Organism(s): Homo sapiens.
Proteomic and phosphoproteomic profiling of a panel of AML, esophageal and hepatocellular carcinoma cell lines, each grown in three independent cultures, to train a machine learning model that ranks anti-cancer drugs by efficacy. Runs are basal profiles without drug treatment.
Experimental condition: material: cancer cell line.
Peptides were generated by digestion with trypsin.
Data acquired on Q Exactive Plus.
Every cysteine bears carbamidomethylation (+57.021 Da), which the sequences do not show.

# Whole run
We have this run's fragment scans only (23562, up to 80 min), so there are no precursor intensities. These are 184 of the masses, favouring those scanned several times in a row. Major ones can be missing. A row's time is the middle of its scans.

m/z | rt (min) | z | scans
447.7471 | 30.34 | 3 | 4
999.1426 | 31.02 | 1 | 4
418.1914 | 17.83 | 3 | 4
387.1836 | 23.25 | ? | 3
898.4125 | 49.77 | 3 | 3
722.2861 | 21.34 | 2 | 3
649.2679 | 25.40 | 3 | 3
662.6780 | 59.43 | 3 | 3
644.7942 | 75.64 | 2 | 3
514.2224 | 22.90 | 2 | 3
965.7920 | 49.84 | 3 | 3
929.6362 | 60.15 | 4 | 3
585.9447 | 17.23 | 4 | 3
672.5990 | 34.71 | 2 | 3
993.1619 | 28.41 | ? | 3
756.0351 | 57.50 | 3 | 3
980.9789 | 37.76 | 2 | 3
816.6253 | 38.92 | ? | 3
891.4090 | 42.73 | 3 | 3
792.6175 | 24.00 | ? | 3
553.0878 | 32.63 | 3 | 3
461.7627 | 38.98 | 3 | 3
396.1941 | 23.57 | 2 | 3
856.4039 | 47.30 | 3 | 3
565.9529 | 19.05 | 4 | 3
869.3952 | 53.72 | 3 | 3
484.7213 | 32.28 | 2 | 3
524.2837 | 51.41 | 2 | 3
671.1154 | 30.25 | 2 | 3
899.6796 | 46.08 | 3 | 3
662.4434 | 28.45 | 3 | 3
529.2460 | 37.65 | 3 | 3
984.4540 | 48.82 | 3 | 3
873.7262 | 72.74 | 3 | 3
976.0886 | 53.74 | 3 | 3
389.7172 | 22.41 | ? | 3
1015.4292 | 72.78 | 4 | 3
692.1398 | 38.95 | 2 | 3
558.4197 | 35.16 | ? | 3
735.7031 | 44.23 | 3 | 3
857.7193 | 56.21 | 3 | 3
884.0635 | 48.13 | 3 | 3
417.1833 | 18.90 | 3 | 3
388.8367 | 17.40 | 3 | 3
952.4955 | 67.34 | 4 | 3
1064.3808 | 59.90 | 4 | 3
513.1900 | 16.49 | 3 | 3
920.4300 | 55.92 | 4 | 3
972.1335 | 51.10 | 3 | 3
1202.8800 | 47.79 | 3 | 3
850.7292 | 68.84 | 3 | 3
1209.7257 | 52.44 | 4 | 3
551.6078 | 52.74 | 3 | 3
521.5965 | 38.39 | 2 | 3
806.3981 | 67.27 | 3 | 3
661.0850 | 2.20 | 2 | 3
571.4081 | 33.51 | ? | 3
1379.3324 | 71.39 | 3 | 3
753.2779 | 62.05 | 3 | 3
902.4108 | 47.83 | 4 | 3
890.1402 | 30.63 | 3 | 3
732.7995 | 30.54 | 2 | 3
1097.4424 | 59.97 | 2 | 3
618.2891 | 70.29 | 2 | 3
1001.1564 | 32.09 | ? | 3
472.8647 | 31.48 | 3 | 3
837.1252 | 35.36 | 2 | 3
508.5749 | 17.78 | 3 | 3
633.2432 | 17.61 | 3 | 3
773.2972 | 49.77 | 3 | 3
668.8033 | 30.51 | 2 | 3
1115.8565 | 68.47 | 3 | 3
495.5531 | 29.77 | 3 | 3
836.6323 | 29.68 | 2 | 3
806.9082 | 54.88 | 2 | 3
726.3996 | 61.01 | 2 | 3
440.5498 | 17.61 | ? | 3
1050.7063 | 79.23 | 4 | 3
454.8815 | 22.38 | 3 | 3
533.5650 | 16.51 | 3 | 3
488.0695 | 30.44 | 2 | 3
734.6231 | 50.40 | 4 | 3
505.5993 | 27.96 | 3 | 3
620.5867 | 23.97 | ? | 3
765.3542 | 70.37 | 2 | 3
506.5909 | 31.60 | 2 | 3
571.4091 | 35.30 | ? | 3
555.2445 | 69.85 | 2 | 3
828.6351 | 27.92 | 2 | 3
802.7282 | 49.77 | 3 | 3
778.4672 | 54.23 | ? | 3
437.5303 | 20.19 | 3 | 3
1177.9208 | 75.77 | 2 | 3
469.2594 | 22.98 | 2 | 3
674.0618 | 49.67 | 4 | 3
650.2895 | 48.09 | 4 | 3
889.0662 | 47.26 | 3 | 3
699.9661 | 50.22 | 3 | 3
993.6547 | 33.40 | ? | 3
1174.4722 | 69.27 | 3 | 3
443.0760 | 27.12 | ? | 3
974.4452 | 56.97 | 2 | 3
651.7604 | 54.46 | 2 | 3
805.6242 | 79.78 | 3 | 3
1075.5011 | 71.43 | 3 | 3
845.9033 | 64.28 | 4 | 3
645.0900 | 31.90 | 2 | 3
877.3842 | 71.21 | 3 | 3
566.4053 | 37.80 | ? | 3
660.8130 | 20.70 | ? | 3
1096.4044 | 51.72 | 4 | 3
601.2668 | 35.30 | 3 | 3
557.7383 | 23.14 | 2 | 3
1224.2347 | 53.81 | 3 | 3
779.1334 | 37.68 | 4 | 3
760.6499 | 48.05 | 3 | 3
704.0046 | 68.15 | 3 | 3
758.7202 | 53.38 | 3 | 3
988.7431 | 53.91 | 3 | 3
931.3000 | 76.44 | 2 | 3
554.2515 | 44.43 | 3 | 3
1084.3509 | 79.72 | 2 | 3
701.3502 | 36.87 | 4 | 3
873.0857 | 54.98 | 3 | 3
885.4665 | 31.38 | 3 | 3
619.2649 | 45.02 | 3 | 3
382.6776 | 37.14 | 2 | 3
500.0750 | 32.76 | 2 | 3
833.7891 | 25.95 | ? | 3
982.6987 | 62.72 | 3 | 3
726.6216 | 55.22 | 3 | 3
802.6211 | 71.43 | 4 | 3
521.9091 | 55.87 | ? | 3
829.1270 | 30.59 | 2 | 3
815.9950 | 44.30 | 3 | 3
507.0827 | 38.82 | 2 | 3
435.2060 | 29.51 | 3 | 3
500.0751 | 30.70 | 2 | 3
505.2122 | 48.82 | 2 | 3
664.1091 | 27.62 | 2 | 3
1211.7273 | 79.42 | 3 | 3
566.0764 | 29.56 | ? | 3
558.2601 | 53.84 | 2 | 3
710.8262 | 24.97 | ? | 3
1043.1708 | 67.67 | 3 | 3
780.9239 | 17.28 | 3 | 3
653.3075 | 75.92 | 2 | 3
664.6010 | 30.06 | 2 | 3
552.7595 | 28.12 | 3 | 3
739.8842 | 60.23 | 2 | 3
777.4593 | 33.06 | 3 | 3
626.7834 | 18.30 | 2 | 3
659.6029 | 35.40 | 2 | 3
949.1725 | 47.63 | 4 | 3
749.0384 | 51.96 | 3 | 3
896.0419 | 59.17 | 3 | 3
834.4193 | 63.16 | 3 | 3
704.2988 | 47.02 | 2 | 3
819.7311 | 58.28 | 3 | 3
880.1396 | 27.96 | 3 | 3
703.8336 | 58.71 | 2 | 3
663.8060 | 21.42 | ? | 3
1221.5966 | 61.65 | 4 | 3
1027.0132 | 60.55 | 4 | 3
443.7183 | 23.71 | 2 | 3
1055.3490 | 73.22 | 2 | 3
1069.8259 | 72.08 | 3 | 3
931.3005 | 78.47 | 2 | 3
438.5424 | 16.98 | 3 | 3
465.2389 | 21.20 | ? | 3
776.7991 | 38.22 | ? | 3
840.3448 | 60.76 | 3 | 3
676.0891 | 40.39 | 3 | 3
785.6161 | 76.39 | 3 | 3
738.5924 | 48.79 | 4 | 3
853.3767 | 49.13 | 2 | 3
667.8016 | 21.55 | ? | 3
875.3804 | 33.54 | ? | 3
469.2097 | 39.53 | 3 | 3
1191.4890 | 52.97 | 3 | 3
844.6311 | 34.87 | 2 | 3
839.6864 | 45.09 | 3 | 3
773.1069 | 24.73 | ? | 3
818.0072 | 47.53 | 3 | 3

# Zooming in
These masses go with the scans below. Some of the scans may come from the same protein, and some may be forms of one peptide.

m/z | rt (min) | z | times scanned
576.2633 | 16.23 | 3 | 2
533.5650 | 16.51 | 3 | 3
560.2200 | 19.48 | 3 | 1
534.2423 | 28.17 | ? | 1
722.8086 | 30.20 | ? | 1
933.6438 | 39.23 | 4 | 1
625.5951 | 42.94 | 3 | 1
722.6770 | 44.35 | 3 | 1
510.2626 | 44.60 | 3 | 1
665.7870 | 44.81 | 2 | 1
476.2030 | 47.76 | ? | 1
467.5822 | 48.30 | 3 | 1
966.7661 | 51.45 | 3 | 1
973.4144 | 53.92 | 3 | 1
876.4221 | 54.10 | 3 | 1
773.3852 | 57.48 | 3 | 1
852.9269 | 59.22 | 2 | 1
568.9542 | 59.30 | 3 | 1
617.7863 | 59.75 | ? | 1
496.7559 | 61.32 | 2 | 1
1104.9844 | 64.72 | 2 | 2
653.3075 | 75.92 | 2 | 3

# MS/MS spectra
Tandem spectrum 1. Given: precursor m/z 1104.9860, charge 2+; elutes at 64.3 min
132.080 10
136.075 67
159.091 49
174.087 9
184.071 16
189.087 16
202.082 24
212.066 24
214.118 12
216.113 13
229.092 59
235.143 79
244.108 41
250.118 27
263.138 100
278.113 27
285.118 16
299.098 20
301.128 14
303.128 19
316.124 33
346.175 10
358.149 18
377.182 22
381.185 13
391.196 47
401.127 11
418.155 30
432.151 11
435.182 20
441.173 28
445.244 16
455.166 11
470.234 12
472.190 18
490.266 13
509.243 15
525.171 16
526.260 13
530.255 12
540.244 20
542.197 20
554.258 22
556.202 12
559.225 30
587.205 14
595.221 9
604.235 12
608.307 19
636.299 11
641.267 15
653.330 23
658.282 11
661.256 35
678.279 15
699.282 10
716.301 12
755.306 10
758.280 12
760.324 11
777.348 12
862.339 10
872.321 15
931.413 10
Peptide: VYINYYDMNAANVGWNNST [strong]
Protein: Macrophage migration inhibitory factor (MIF, P14174)
Fragment ions:
136.075  imm Y
159.091  imm W
189.087  y2-H2O
235.143  a2
263.138  b2
303.128  y3-H2O
316.124  int NNS
358.149  int GWN
391.196  int YIN
418.155  y4-NH3
432.151  int DMNA
435.182  y4
441.173  int NYY
472.190  int GWNN
490.266  b4
554.258  int YINY
556.202  int NYYD
604.235  y5-NH3
636.299  b5-NH3
653.330  b5
661.256  y6-NH3
678.279  y6
760.324  y7-NH3
777.348  y7
931.413  b7

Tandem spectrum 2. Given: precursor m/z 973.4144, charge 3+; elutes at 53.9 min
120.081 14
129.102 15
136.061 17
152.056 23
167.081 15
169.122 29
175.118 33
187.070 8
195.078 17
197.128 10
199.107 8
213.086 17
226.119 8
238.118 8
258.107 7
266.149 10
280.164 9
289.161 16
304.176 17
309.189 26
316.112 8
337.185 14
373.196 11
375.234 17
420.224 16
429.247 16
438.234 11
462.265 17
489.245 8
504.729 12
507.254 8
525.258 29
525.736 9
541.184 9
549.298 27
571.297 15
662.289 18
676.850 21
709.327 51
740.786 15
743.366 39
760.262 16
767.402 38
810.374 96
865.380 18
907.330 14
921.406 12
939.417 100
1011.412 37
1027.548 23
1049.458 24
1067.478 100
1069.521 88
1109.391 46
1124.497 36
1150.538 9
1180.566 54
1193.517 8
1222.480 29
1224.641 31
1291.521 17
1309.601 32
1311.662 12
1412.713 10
Peptide: RFS(ph)SSDFSDLSNGEELQETCSSSLR [weak]; RFSS(ph)SDFSDLSNGEELQETCSSSLR [very weak]; RFSSS(ph)DFSDLSNGEELQETCSSSLR [very weak]
Protein: Nuclear autoantigen Sp-100 (SP100, P23497)
Fragment ions, assuming the first:
120.081  imm F
175.118  y1
187.070  int GE
258.107  int QE
266.149  y5-H2O++
304.176  b2
316.112  int GEE
373.196  b3-H3PO4
375.234  y3
462.265  y4
541.184  b4-NH3
549.298  y5
662.289  b6-H3PO4
709.327  y6
740.786  b13++
760.262  b6
810.374  y7
907.330  b7
921.406  y8-H2O
939.417  y8
1011.412  b9-H3PO4
1049.458  y9-H2O
1067.478  y9
1109.391  b9
1124.497  b10-H3PO4
1180.566  y10
1222.480  b10
1309.601  y11

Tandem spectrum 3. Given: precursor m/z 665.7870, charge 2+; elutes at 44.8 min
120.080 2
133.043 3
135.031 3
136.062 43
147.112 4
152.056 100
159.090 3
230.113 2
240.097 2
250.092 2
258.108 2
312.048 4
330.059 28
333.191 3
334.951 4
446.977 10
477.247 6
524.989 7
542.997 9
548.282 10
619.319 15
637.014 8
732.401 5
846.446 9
Peptide: SS(ph)TENLAAGSWK [weak]; S(ph)STENLAAGSWK [weak]; SST(ph)ENLAAGSWK [very weak]
Protein: Rab11 family-interacting protein 1 (RAB11FIP1, Q6WKZ4)
Fragment ions, assuming the first:
147.112  y1
159.090  imm W
258.108  b3-H3PO4
333.191  y2
477.247  y4
548.282  y5
619.319  y6
732.401  y7
846.446  y8

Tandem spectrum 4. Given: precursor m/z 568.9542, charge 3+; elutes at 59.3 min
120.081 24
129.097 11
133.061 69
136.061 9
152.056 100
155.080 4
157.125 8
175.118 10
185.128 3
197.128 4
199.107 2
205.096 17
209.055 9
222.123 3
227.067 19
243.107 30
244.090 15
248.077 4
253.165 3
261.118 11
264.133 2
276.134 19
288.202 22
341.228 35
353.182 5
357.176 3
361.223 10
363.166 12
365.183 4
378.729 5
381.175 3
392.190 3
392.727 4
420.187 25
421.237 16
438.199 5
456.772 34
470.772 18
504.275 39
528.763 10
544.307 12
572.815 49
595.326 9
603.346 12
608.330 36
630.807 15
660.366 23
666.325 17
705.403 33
Peptide: ALRPPTS(ph)PGVFGALQN [strong]; ALRPPT(ph)SPGVFGALQN [very weak]
Protein: Lysine-specific demethylase PHF2 (PHF2, O75151)
Fragment ions, assuming the first:
120.081  imm F
133.061  y1
185.128  b2
243.107  y2-H2O
244.090  y2-NH3
261.118  y2
276.134  int FGA
341.228  b3
357.176  y3-NH3
528.763  b10++
630.807  b12++
666.325  b13++
705.403  b7-H3PO4

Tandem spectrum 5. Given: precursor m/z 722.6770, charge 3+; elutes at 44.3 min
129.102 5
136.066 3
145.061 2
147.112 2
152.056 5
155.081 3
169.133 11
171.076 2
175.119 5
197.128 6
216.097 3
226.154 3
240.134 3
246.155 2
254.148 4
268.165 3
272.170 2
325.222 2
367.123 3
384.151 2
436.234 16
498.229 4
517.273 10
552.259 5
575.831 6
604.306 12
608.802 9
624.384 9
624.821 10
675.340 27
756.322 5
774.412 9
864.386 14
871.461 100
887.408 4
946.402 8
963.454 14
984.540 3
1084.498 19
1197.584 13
Peptide: SSRGQEEIS(ph)GALPVASPASSR [weak]; S(ph)SRGQEEISGALPVASPASSR [very weak]; SS(ph)RGQEEISGALPVASPASSR [very weak]
Protein: Methionine synthase reductase (MTRR, Q9UBK8)
Fragment ions, assuming the first:
169.133  int PV-CO
175.119  y1
197.128  int PV
268.165  int PVA
436.234  y9++
517.273  y5
604.306  y6
675.340  y7
756.322  b7-H2O
774.412  y8
871.461  y9
887.408  b8
984.540  y10
1084.498  b11-H3PO4
1197.584  b12-H3PO4

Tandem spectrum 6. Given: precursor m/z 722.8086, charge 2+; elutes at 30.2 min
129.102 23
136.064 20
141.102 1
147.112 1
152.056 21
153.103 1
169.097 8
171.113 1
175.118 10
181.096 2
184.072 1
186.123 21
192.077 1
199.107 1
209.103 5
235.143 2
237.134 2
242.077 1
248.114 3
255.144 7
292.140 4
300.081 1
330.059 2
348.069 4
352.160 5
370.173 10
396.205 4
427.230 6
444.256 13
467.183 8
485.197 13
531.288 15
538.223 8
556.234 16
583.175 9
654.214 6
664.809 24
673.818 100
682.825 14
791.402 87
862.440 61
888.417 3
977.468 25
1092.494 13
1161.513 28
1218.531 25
Peptide: KGS(ph)DDAPYSPTAR [very strong]
Protein: Lysine-specific demethylase PHF2 (PHF2, O75151)
Fragment ions:
169.097  b2-NH3
171.113  int PT-CO
175.118  y1
181.096  int PT-H2O
186.123  b2
199.107  int PT
255.144  b3-H3PO4
370.173  b4-H3PO4
396.205  y7++
427.230  y4-NH3
444.256  y4
485.197  b5-H3PO4
531.288  y5
556.234  b6-H3PO4
583.175  b5
654.214  b6
673.818  precursor-H3PO4++
791.402  y7
862.440  y8
977.468  y9
1092.494  y10
1161.513  y11-H3PO4
1218.531  y12-H3PO4

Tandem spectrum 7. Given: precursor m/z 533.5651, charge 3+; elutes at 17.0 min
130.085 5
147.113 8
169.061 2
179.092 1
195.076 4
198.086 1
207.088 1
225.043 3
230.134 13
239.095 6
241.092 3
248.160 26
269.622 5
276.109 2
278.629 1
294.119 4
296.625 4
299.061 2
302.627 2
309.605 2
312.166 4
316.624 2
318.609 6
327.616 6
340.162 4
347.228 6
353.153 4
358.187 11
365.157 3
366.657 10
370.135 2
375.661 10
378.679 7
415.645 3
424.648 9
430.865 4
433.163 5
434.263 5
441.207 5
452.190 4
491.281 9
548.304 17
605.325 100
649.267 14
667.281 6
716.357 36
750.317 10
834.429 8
Peptide: ASS(ph)HSSQTQGGGSVTK [weak]; AS(ph)SHSSQTQGGGSVTK [very weak]; ASSHS(ph)SQTQGGGSVTK [very weak]; ASSHSS(ph)QTQGGGSVTK [very weak]
Protein: Prelamin-A/C (LMNA, P02545)
Fragment ions, assuming the first:
130.085  y1-NH3
147.113  y1
248.160  y2
347.228  y3
358.187  y8-H2O++
365.157  b4-H3PO4
424.648  b8-H2O++
434.263  y4
452.190  b5-H3PO4
491.281  y5
548.304  y6
605.325  y7
667.281  b7-H3PO4
716.357  y8-NH3
834.429  y9

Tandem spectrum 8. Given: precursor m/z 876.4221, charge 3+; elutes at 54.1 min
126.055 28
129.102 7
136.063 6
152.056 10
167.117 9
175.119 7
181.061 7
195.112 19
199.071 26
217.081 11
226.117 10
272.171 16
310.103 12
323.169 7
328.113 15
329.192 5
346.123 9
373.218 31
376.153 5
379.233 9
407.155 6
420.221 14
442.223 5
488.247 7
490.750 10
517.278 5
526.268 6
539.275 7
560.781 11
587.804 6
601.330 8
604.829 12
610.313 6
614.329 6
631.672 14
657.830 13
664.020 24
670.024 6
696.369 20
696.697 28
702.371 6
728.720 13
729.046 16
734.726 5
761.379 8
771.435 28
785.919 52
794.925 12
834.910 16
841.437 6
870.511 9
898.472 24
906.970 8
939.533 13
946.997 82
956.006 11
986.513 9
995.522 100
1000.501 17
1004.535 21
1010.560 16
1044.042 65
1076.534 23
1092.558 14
Peptide: (ac)-SSEPPPPPQPPTHQAS(ph)VGLLDTPR [very strong]
Protein: Calcium-regulated heat-stable protein 1 (CARHSP1, Q9Y2V2)
Fragment ions:
167.117  int PP-CO
175.119  y1
195.112  int PP
199.071  b2-H2O
217.081  b2
226.117  int PQ
272.171  y2
323.169  int PPQ
328.113  b3-H2O
346.123  b3
373.218  y3
420.221  int PPPQ
488.247  y4
517.278  int PPPPQ
601.330  y5
614.329  int PPPPPQ
761.379  y21+++
771.435  y7
785.919  y15-H3PO4++
834.910  y15++
870.511  y8
898.472  y17-H3PO4++
939.533  y9-H3PO4
946.997  y18-H3PO4++
995.522  y19-H3PO4++
1010.560  y10-H3PO4
1044.042  y20-H3PO4++

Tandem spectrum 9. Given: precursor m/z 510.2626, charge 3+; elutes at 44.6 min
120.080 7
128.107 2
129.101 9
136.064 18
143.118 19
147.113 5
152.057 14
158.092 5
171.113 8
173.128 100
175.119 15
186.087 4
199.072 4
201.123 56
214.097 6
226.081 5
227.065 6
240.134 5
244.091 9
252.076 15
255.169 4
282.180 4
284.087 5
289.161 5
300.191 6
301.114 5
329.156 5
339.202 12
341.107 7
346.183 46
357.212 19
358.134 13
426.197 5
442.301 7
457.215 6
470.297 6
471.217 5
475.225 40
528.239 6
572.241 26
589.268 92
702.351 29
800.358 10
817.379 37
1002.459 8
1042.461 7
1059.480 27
Peptide: SLVGIGGQDLNEGNR [very strong]
Protein: Plastin-2 (LCP1, P13796)
Fragment ions:
143.118  int GI-CO
158.092  y1-NH3
171.113  int GI
173.128  a2
175.119  y1
186.087  int GQ
201.123  b2
244.091  int QD
282.180  b3-H2O
289.161  y2
300.191  b3
301.114  int GQD
329.156  y3-NH3
339.202  b4-H2O
346.183  y3
357.212  b4
358.134  int GGQD
442.301  a5
457.215  y4-H2O
470.297  b5
471.217  int QDLN
475.225  y4
572.241  y5-NH3
589.268  y5
702.351  y6
800.358  y7-NH3
817.379  y7
1002.459  y9
1042.461  y10-NH3
1059.480  y10

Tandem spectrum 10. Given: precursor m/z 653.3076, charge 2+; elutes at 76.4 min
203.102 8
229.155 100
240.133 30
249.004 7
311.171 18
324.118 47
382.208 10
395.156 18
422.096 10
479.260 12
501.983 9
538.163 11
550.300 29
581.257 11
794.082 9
Peptide: VPANPAS(ph)VSTVPS [very weak]; VPANPASVS(ph)TVPS [very weak]; VPANPASVST(ph)VPS [very weak]
Protein: Mitochondrial antiviral-signaling protein (MAVS, Q7Z434), if the peptide is right
Fragment ions, assuming the first:
203.102  y2
382.208  b4
479.260  b5
550.300  b6

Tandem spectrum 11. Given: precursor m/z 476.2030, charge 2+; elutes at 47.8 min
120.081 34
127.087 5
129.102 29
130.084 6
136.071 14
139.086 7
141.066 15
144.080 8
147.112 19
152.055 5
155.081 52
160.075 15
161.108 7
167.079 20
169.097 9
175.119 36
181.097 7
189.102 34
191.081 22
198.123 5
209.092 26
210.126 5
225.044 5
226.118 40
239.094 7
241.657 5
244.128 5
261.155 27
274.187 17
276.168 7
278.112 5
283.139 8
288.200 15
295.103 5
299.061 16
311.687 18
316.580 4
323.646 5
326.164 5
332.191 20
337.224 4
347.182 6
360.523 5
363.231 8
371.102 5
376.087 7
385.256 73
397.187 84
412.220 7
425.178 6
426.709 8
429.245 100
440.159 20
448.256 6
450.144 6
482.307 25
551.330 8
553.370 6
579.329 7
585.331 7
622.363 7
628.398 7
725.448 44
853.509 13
Peptide: (pyro)-QPS(ph)FPANK [very strong]
Protein: Rab11 family-interacting protein 1 (RAB11FIP1, Q6WKZ4)
Fragment ions:
120.081  imm F
129.102  y1-H2O
130.084  y1-NH3
147.112  y1
181.097  a2
191.081  b2-H2O
209.092  b2
244.128  y2-NH3
261.155  y2
278.112  b3-H3PO4
283.139  int PAN
332.191  y3
376.087  b3
412.220  y4-NH3
425.178  b4-H3PO4
429.245  y4

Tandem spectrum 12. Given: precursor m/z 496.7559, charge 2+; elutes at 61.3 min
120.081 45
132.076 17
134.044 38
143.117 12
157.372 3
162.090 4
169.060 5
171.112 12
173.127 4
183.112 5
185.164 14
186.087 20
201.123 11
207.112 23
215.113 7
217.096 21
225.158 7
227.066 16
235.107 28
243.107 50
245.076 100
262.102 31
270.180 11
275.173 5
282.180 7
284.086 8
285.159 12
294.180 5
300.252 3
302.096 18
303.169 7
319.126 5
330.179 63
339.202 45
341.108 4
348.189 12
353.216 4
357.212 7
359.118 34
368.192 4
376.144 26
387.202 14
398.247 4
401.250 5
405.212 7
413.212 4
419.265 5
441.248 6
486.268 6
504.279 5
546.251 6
Peptide: FSLVGIGGQD [very strong]
Protein: Plastin-2 (LCP1, P13796) (or a close relative)
Fragment ions:
120.081  imm F
134.044  y1
143.117  int GI-CO
171.112  int GI
173.127  int SL-CO
183.112  int SL-H2O
186.087  int GQ
201.123  int SL
207.112  a2
217.096  b2-H2O
235.107  b2
243.107  int GGQ
245.076  y2-NH3
262.102  y2
270.180  int LVG
302.096  y3-NH3
319.126  y3
330.179  b3-H2O
348.189  b3
357.212  int SLVG
359.118  y4-NH3
376.144  y4
486.268  b5-H2O
504.279  b5
546.251  y6

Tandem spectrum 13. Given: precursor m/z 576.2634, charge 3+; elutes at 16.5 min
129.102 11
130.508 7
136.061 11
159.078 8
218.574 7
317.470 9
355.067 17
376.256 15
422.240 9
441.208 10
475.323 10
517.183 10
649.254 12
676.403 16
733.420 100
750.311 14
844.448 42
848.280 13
Peptide: ASS(ph)HSSQTQGGGSVTKK [very weak]; ASSHS(ph)SQTQGGGSVTKK [very weak]; ASSHSS(ph)QTQGGGSVTKK [very weak]; AS(ph)SHSSQTQGGGSVTKK [very weak]
Protein: Prelamin-A/C (LMNA, P02545)
Fragment ions, assuming the first:
129.102  y1-H2O
159.078  b2
376.256  y3
422.240  y9-H2O++
475.323  y4
517.183  b10-H2O++
676.403  y7
733.420  y8
844.448  y9-NH3

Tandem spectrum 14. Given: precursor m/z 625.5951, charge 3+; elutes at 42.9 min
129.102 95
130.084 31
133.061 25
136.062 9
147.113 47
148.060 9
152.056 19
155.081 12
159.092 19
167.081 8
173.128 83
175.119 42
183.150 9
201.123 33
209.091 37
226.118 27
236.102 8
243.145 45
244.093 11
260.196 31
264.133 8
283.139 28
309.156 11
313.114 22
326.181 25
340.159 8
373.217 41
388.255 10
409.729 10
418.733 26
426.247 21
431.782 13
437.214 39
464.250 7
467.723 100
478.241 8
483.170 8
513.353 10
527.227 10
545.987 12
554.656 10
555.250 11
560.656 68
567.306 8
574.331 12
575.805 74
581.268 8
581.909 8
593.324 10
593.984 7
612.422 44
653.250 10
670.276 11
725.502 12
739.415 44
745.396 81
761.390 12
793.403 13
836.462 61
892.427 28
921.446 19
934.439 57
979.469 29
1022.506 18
Peptide: NKS(ph)NEDQSM(ox)GNWQIK [strong]
Protein: Prelamin-A/C (LMNA, P02545)
Fragment ions:
129.102  y1-H2O
130.084  y1-NH3
147.113  y1
159.092  imm W
226.118  b2-NH3
243.145  b2
260.196  y2
388.255  y3
483.170  b8-H2O++
555.250  b5-H3PO4
574.331  y4
670.276  b6-H3PO4
745.396  y6
892.427  y7
979.469  y8

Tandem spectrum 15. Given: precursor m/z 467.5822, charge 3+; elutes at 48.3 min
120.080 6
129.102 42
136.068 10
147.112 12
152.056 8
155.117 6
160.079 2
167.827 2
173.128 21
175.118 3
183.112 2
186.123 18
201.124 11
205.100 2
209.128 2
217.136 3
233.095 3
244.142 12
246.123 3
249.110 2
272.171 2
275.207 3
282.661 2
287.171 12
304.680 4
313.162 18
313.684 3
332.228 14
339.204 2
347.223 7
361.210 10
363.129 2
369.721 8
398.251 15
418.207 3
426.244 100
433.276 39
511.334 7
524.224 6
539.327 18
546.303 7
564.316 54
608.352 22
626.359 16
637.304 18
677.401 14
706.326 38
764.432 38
Peptide: RSS(ph)LLSLMTGKK [very strong]
Protein: Rab11 family-interacting protein 1 (RAB11FIP1, Q6WKZ4)
Fragment ions:
129.102  y1-H2O
147.112  y1
173.128  int LS-CO
183.112  int LS-H2O
186.123  int GK
201.124  int LS
205.100  int MT-CO
233.095  int MT
244.142  b2
275.207  y2
282.661  y5++
287.171  int TGK
313.162  b3-H3PO4
313.684  b6-H3PO4++
332.228  y3
339.204  y6++
426.244  b4-H3PO4
433.276  y4
524.224  b4
539.327  b5-H3PO4
546.303  y5-H2O
564.316  y5
626.359  b6-H3PO4
637.304  b5
677.401  y6
706.326  b6-H2O
764.432  y7

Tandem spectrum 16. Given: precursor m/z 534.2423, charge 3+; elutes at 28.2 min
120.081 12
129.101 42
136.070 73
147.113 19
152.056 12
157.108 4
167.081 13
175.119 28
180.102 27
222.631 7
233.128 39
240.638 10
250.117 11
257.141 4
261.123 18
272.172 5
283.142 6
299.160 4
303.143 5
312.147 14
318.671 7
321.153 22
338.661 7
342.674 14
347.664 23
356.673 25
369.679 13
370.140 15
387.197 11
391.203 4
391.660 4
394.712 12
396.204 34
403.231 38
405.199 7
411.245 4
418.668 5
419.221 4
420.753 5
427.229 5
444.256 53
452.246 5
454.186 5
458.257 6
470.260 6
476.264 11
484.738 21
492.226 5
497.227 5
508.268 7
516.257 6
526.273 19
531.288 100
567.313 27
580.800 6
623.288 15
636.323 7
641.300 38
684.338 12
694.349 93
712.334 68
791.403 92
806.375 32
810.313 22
Against scan 6, the neutral mass is about 156.10 Da heavier. The peaks in common include scan 6's y1, y4, y5, y7 and y7++. Shifted by that mass: that scan's b6 to 810.313 (b7 here).
Peptide: RKGS(ph)DDAPYSPTAR [very strong]
Protein: Lysine-specific demethylase PHF2 (PHF2, O75151)
Fragment ions:
157.108  y1-H2O
175.119  y1
222.631  y4++
233.128  int PY-CO
257.141  y5-H2O++
261.123  int PY
321.153  b6-H3PO4++
356.673  b7-H3PO4++
370.140  b6++
387.197  y7-H2O++
396.204  y7++
405.199  b8-H3PO4++
411.245  b4-H3PO4
427.229  y4-NH3
444.256  y4
454.186  b8++
526.273  b5-H3PO4
531.288  y5
641.300  b6-H3PO4
694.349  y6
712.334  b7-H3PO4
791.403  y7
810.313  b7

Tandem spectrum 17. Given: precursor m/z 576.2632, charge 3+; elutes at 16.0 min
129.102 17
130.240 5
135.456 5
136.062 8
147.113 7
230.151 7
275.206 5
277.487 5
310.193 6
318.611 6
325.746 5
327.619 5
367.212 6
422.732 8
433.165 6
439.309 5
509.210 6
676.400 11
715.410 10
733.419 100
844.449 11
Peptide: ASS(ph)HSSQTQGGGSVTKK [very weak]; ASSHS(ph)SQTQGGGSVTKK [very weak]; AS(ph)SHSSQTQGGGSVTKK [very weak]; ASSHSS(ph)QTQGGGSVTKK [very weak]
Protein: Prelamin-A/C (LMNA, P02545)
Fragment ions, assuming the first:
129.102  y1-H2O
147.113  y1
230.151  int TK
275.206  y2
310.193  y6++
367.212  y8++
422.732  y9-NH3++
676.400  y7
715.410  y8-H2O
733.419  y8
844.449  y9-NH3

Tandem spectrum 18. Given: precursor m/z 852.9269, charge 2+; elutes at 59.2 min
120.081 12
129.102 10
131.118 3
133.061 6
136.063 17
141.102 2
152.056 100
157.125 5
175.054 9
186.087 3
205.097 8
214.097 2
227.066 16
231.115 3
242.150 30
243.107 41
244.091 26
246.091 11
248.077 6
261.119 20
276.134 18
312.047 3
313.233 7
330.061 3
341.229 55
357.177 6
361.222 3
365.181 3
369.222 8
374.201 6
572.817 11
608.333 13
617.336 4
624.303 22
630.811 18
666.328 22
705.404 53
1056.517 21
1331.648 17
The same neutral mass as scan 4, in a different charge state and at about the same time. Shared peaks include that scan's b3, b12++, b13++, y1 and y2.
Peptide: ALRPPTS(ph)PGVFGALQN [moderate]; ALRPPT(ph)SPGVFGALQN [very weak]
Protein: Lysine-specific demethylase PHF2 (PHF2, O75151)
Fragment ions, assuming the first:
120.081  imm F
133.061  y1
205.097  int FG
242.150  int LQ
243.107  y2-H2O
244.091  y2-NH3
261.119  y2
276.134  int FGA
313.233  a3
341.229  b3
357.177  y3-NH3
374.201  y3
617.336  b13-H3PO4++
630.811  b12++
666.328  b13++
705.404  b7-H3PO4
1056.517  b10
1331.648  b13

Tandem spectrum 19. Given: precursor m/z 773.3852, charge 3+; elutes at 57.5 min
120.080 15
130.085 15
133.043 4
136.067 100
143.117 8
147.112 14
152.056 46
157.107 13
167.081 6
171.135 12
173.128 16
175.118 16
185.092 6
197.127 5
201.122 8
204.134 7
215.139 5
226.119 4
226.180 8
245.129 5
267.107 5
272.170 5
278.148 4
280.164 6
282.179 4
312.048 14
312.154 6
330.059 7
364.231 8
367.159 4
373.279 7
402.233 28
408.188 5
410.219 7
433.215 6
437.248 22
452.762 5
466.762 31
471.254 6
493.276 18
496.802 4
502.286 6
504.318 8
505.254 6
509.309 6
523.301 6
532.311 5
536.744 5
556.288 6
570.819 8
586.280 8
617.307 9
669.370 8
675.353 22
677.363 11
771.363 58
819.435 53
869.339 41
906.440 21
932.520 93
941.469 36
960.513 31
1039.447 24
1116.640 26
Peptide: LIHEPSAALLAYGIGQDS(ph)PTGK [very strong]
Protein: Heat shock 70 kDa protein 14 (HSPA14, Q0VDF9)
Fragment ions:
130.085  y1-NH3
147.112  y1
167.081  int PS-H2O
185.092  int PS
204.134  y2
267.107  int HE
364.231  b3
402.233  y4
410.219  b8++
466.762  b9++
471.254  y5-H3PO4
493.276  b4
523.301  b10++
586.280  y6-H3PO4
677.363  b6
771.363  y8-H3PO4
819.435  b8
869.339  y8
932.520  b9
941.469  y10-H3PO4
1039.447  y10
1116.640  b11

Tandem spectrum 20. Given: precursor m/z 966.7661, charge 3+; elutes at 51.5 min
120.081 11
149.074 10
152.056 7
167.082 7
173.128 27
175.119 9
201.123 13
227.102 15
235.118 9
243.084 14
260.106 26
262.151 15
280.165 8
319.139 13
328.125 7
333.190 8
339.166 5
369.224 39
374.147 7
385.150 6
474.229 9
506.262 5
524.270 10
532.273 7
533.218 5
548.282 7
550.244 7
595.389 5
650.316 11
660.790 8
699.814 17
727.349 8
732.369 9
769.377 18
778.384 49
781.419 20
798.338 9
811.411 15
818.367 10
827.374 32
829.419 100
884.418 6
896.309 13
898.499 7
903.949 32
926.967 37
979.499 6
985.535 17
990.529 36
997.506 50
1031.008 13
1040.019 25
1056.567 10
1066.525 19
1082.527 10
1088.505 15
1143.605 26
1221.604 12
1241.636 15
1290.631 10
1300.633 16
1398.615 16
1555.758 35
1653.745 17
Peptide: MQNGFGSPEPSLPGTPHS(ph)PAPPSGGTWK [strong]
Protein: Zinc finger protein 687 (ZNF687, Q8N1G0)
Fragment ions:
120.081  imm F
173.128  int SL-CO
201.123  int SL
227.102  int PE
235.118  int PH
243.084  b2-NH3
260.106  b2
319.139  int NGF
333.190  y2
339.166  int PPSG
374.147  b3
474.229  y4-NH3
524.270  int PEPSL
548.282  y5
699.814  y13++
732.369  y7
778.384  y16-H3PO4++
811.411  y8-H2O
818.367  y16-H2O++
827.374  y16++
829.419  y8
926.967  y19-H3PO4++
979.499  y10-H2O
997.506  y10
1040.019  y21-H3PO4++
1066.525  y11-H3PO4
1300.633  y13-H3PO4
1398.615  y13
1555.758  y16-H3PO4
1653.745  y16

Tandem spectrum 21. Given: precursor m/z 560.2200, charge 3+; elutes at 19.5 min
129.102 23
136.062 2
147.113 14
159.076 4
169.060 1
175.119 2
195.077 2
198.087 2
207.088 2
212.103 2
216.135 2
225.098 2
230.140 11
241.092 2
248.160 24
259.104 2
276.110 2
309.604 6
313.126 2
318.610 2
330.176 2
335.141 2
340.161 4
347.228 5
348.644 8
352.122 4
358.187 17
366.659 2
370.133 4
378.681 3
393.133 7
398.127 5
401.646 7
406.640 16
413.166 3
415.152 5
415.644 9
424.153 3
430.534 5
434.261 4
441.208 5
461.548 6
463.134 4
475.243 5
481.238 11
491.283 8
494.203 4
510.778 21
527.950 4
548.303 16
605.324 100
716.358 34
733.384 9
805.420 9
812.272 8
Peptide: ASS(ph)HSS(ph)QTQGGGSVTK [very weak]; ASS(ph)HS(ph)SQTQGGGSVTK [very weak]; ASSHS(ph)S(ph)QTQGGGSVTK [very weak]; AS(ph)SHSS(ph)QTQGGGSVTK [very weak]
Protein: Prelamin-A/C (LMNA, P02545)
Fragment ions, assuming the first:
129.102  y1-H2O
147.113  y1
159.076  b2
207.088  int HS-H2O
225.098  int HS
248.160  y2
259.104  int GGGS
347.228  y3
358.187  y8-H2O++
434.261  y4
463.134  b4
491.283  y5
548.303  y6
605.324  y7
716.358  y8-NH3
733.384  y8

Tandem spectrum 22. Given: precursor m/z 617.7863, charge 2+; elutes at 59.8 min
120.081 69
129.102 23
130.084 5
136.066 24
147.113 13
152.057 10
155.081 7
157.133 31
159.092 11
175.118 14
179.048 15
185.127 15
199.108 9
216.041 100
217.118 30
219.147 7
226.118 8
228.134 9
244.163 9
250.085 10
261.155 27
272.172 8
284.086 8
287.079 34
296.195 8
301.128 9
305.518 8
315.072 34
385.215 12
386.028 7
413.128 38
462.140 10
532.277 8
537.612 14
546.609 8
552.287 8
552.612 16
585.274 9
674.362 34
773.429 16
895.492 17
Peptide: Y(ph)AFVNWINK [very strong]
Protein: Plastin-2 (LCP1, P13796) (or a close relative)
Fragment ions:
120.081  imm F
129.102  y1-H2O
130.084  y1-NH3
147.113  y1
159.092  imm W
216.041  a1
228.134  int IN
261.155  y2
287.079  a2
301.128  int NW
315.072  b2
462.140  b3
674.362  y5
773.429  y6

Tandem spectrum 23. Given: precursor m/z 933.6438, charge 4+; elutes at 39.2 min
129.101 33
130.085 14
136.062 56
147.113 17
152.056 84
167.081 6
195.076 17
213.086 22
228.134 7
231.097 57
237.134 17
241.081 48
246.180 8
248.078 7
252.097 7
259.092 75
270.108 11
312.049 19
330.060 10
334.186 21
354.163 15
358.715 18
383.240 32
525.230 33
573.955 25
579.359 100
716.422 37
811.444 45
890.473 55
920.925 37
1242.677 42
Peptide: EELNGAMEHTNSNESDSS(ph)PGRS(ph)PMQAVHPVHVK [weak]; EELNGAMEHTNSNES(ph)DSSPGRS(ph)PMQAVHPVHVK [very weak]; EELNGAMEHTNS(ph)NESDSSPGRS(ph)PMQAVHPVHVK [very weak]; EELNGAMEHTNSNESDS(ph)SPGRS(ph)PMQAVHPVHVK [very weak]
Protein: Forkhead box protein P1 (FOXP1, Q9H334), if the peptide is right
Fragment ions, assuming the first:
129.101  y1-H2O
130.085  y1-NH3
147.113  y1
228.134  int LN
231.097  a2
237.134  int VH
241.081  b2-H2O
246.180  y2
259.092  b2
334.186  int VHP
354.163  b3-H2O
358.715  y6++
383.240  y3
525.230  b5-H2O
573.955  y15+++
579.359  y5
716.422  y6
811.444  y15-H3PO4++
1242.677  y11

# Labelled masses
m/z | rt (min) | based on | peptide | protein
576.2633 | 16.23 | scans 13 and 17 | ASS(ph)HSSQTQGGGSVTKK (site uncertain) | LMNA
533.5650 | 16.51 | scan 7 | ASS(ph)HSSQTQGGGSVTK (site uncertain) | LMNA
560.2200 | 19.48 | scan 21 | ASS(ph)HSS(ph)QTQGGGSVTK (site uncertain) | LMNA
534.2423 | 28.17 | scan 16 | RKGS(ph)DDAPYSPTAR | PHF2
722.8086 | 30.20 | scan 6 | KGS(ph)DDAPYSPTAR | PHF2
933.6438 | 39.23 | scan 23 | EELNGAMEHTNSNESDSS(ph)PGRS(ph)PMQAVHPVHVK (only a guess) | FOXP1, if the peptide is right
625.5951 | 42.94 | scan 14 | NKS(ph)NEDQSM(ox)GNWQIK | LMNA
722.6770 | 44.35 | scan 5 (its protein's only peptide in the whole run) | SSRGQEEIS(ph)GALPVASPASSR (site uncertain) | MTRR (rests on one peptide)
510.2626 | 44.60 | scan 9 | SLVGIGGQDLNEGNR | LCP1
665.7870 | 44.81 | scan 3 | SS(ph)TENLAAGSWK (site uncertain) | RAB11FIP1
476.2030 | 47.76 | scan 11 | (pyro)-QPS(ph)FPANK | RAB11FIP1
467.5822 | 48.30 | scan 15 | RSS(ph)LLSLMTGKK | RAB11FIP1
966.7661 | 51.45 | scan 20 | MQNGFGSPEPSLPGTPHS(ph)PAPPSGGTWK | ZNF687
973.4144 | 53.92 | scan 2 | RFS(ph)SSDFSDLSNGEELQETCSSSLR (site uncertain) | SP100
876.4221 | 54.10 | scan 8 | (ac)-SSEPPPPPQPPTHQAS(ph)VGLLDTPR | CARHSP1
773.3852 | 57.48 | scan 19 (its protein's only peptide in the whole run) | LIHEPSAALLAYGIGQDS(ph)PTGK | HSPA14 (rests on one peptide)
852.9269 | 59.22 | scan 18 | ALRPPTS(ph)PGVFGALQN (site uncertain) | PHF2
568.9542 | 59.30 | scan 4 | ALRPPTS(ph)PGVFGALQN (site uncertain) | PHF2
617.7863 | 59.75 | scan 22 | Y(ph)AFVNWINK | LCP1 (or a close relative)
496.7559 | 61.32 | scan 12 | FSLVGIGGQD | LCP1 (or a close relative)
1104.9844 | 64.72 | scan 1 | VYINYYDMNAANVGWNNST | MIF
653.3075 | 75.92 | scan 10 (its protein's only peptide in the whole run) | VPANPAS(ph)VSTVPS (only a guess) | MAVS, if the peptide is right (rests on one peptide)

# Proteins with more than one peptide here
- Scans 3, 11 and 15: 3 peptides of Rab11 family-interacting protein 1 (RAB11FIP1, Q6WKZ4). These scans cover residues 356-367, 433-444 and 658-665 of its 1283 residues.
- Scans 4, 6, 16 and 18: 3 peptides of Lysine-specific demethylase PHF2 (PHF2, O75151). These scans cover residues 649-664 and 896-909 of its 1096 residues.
- Scans 7, 13, 14, 17 and 21: 3 peptides of Prelamin-A/C (LMNA, P02545). These scans cover residues 402-418 and 456-470 of its 664 residues.
- Scans 9, 12 and 22: 3 peptides of Plastin-2 (LCP1, P13796). These scans cover residues 124-132 and 473-488 of its 627 residues. 2 of the peptides could also come from a close relative.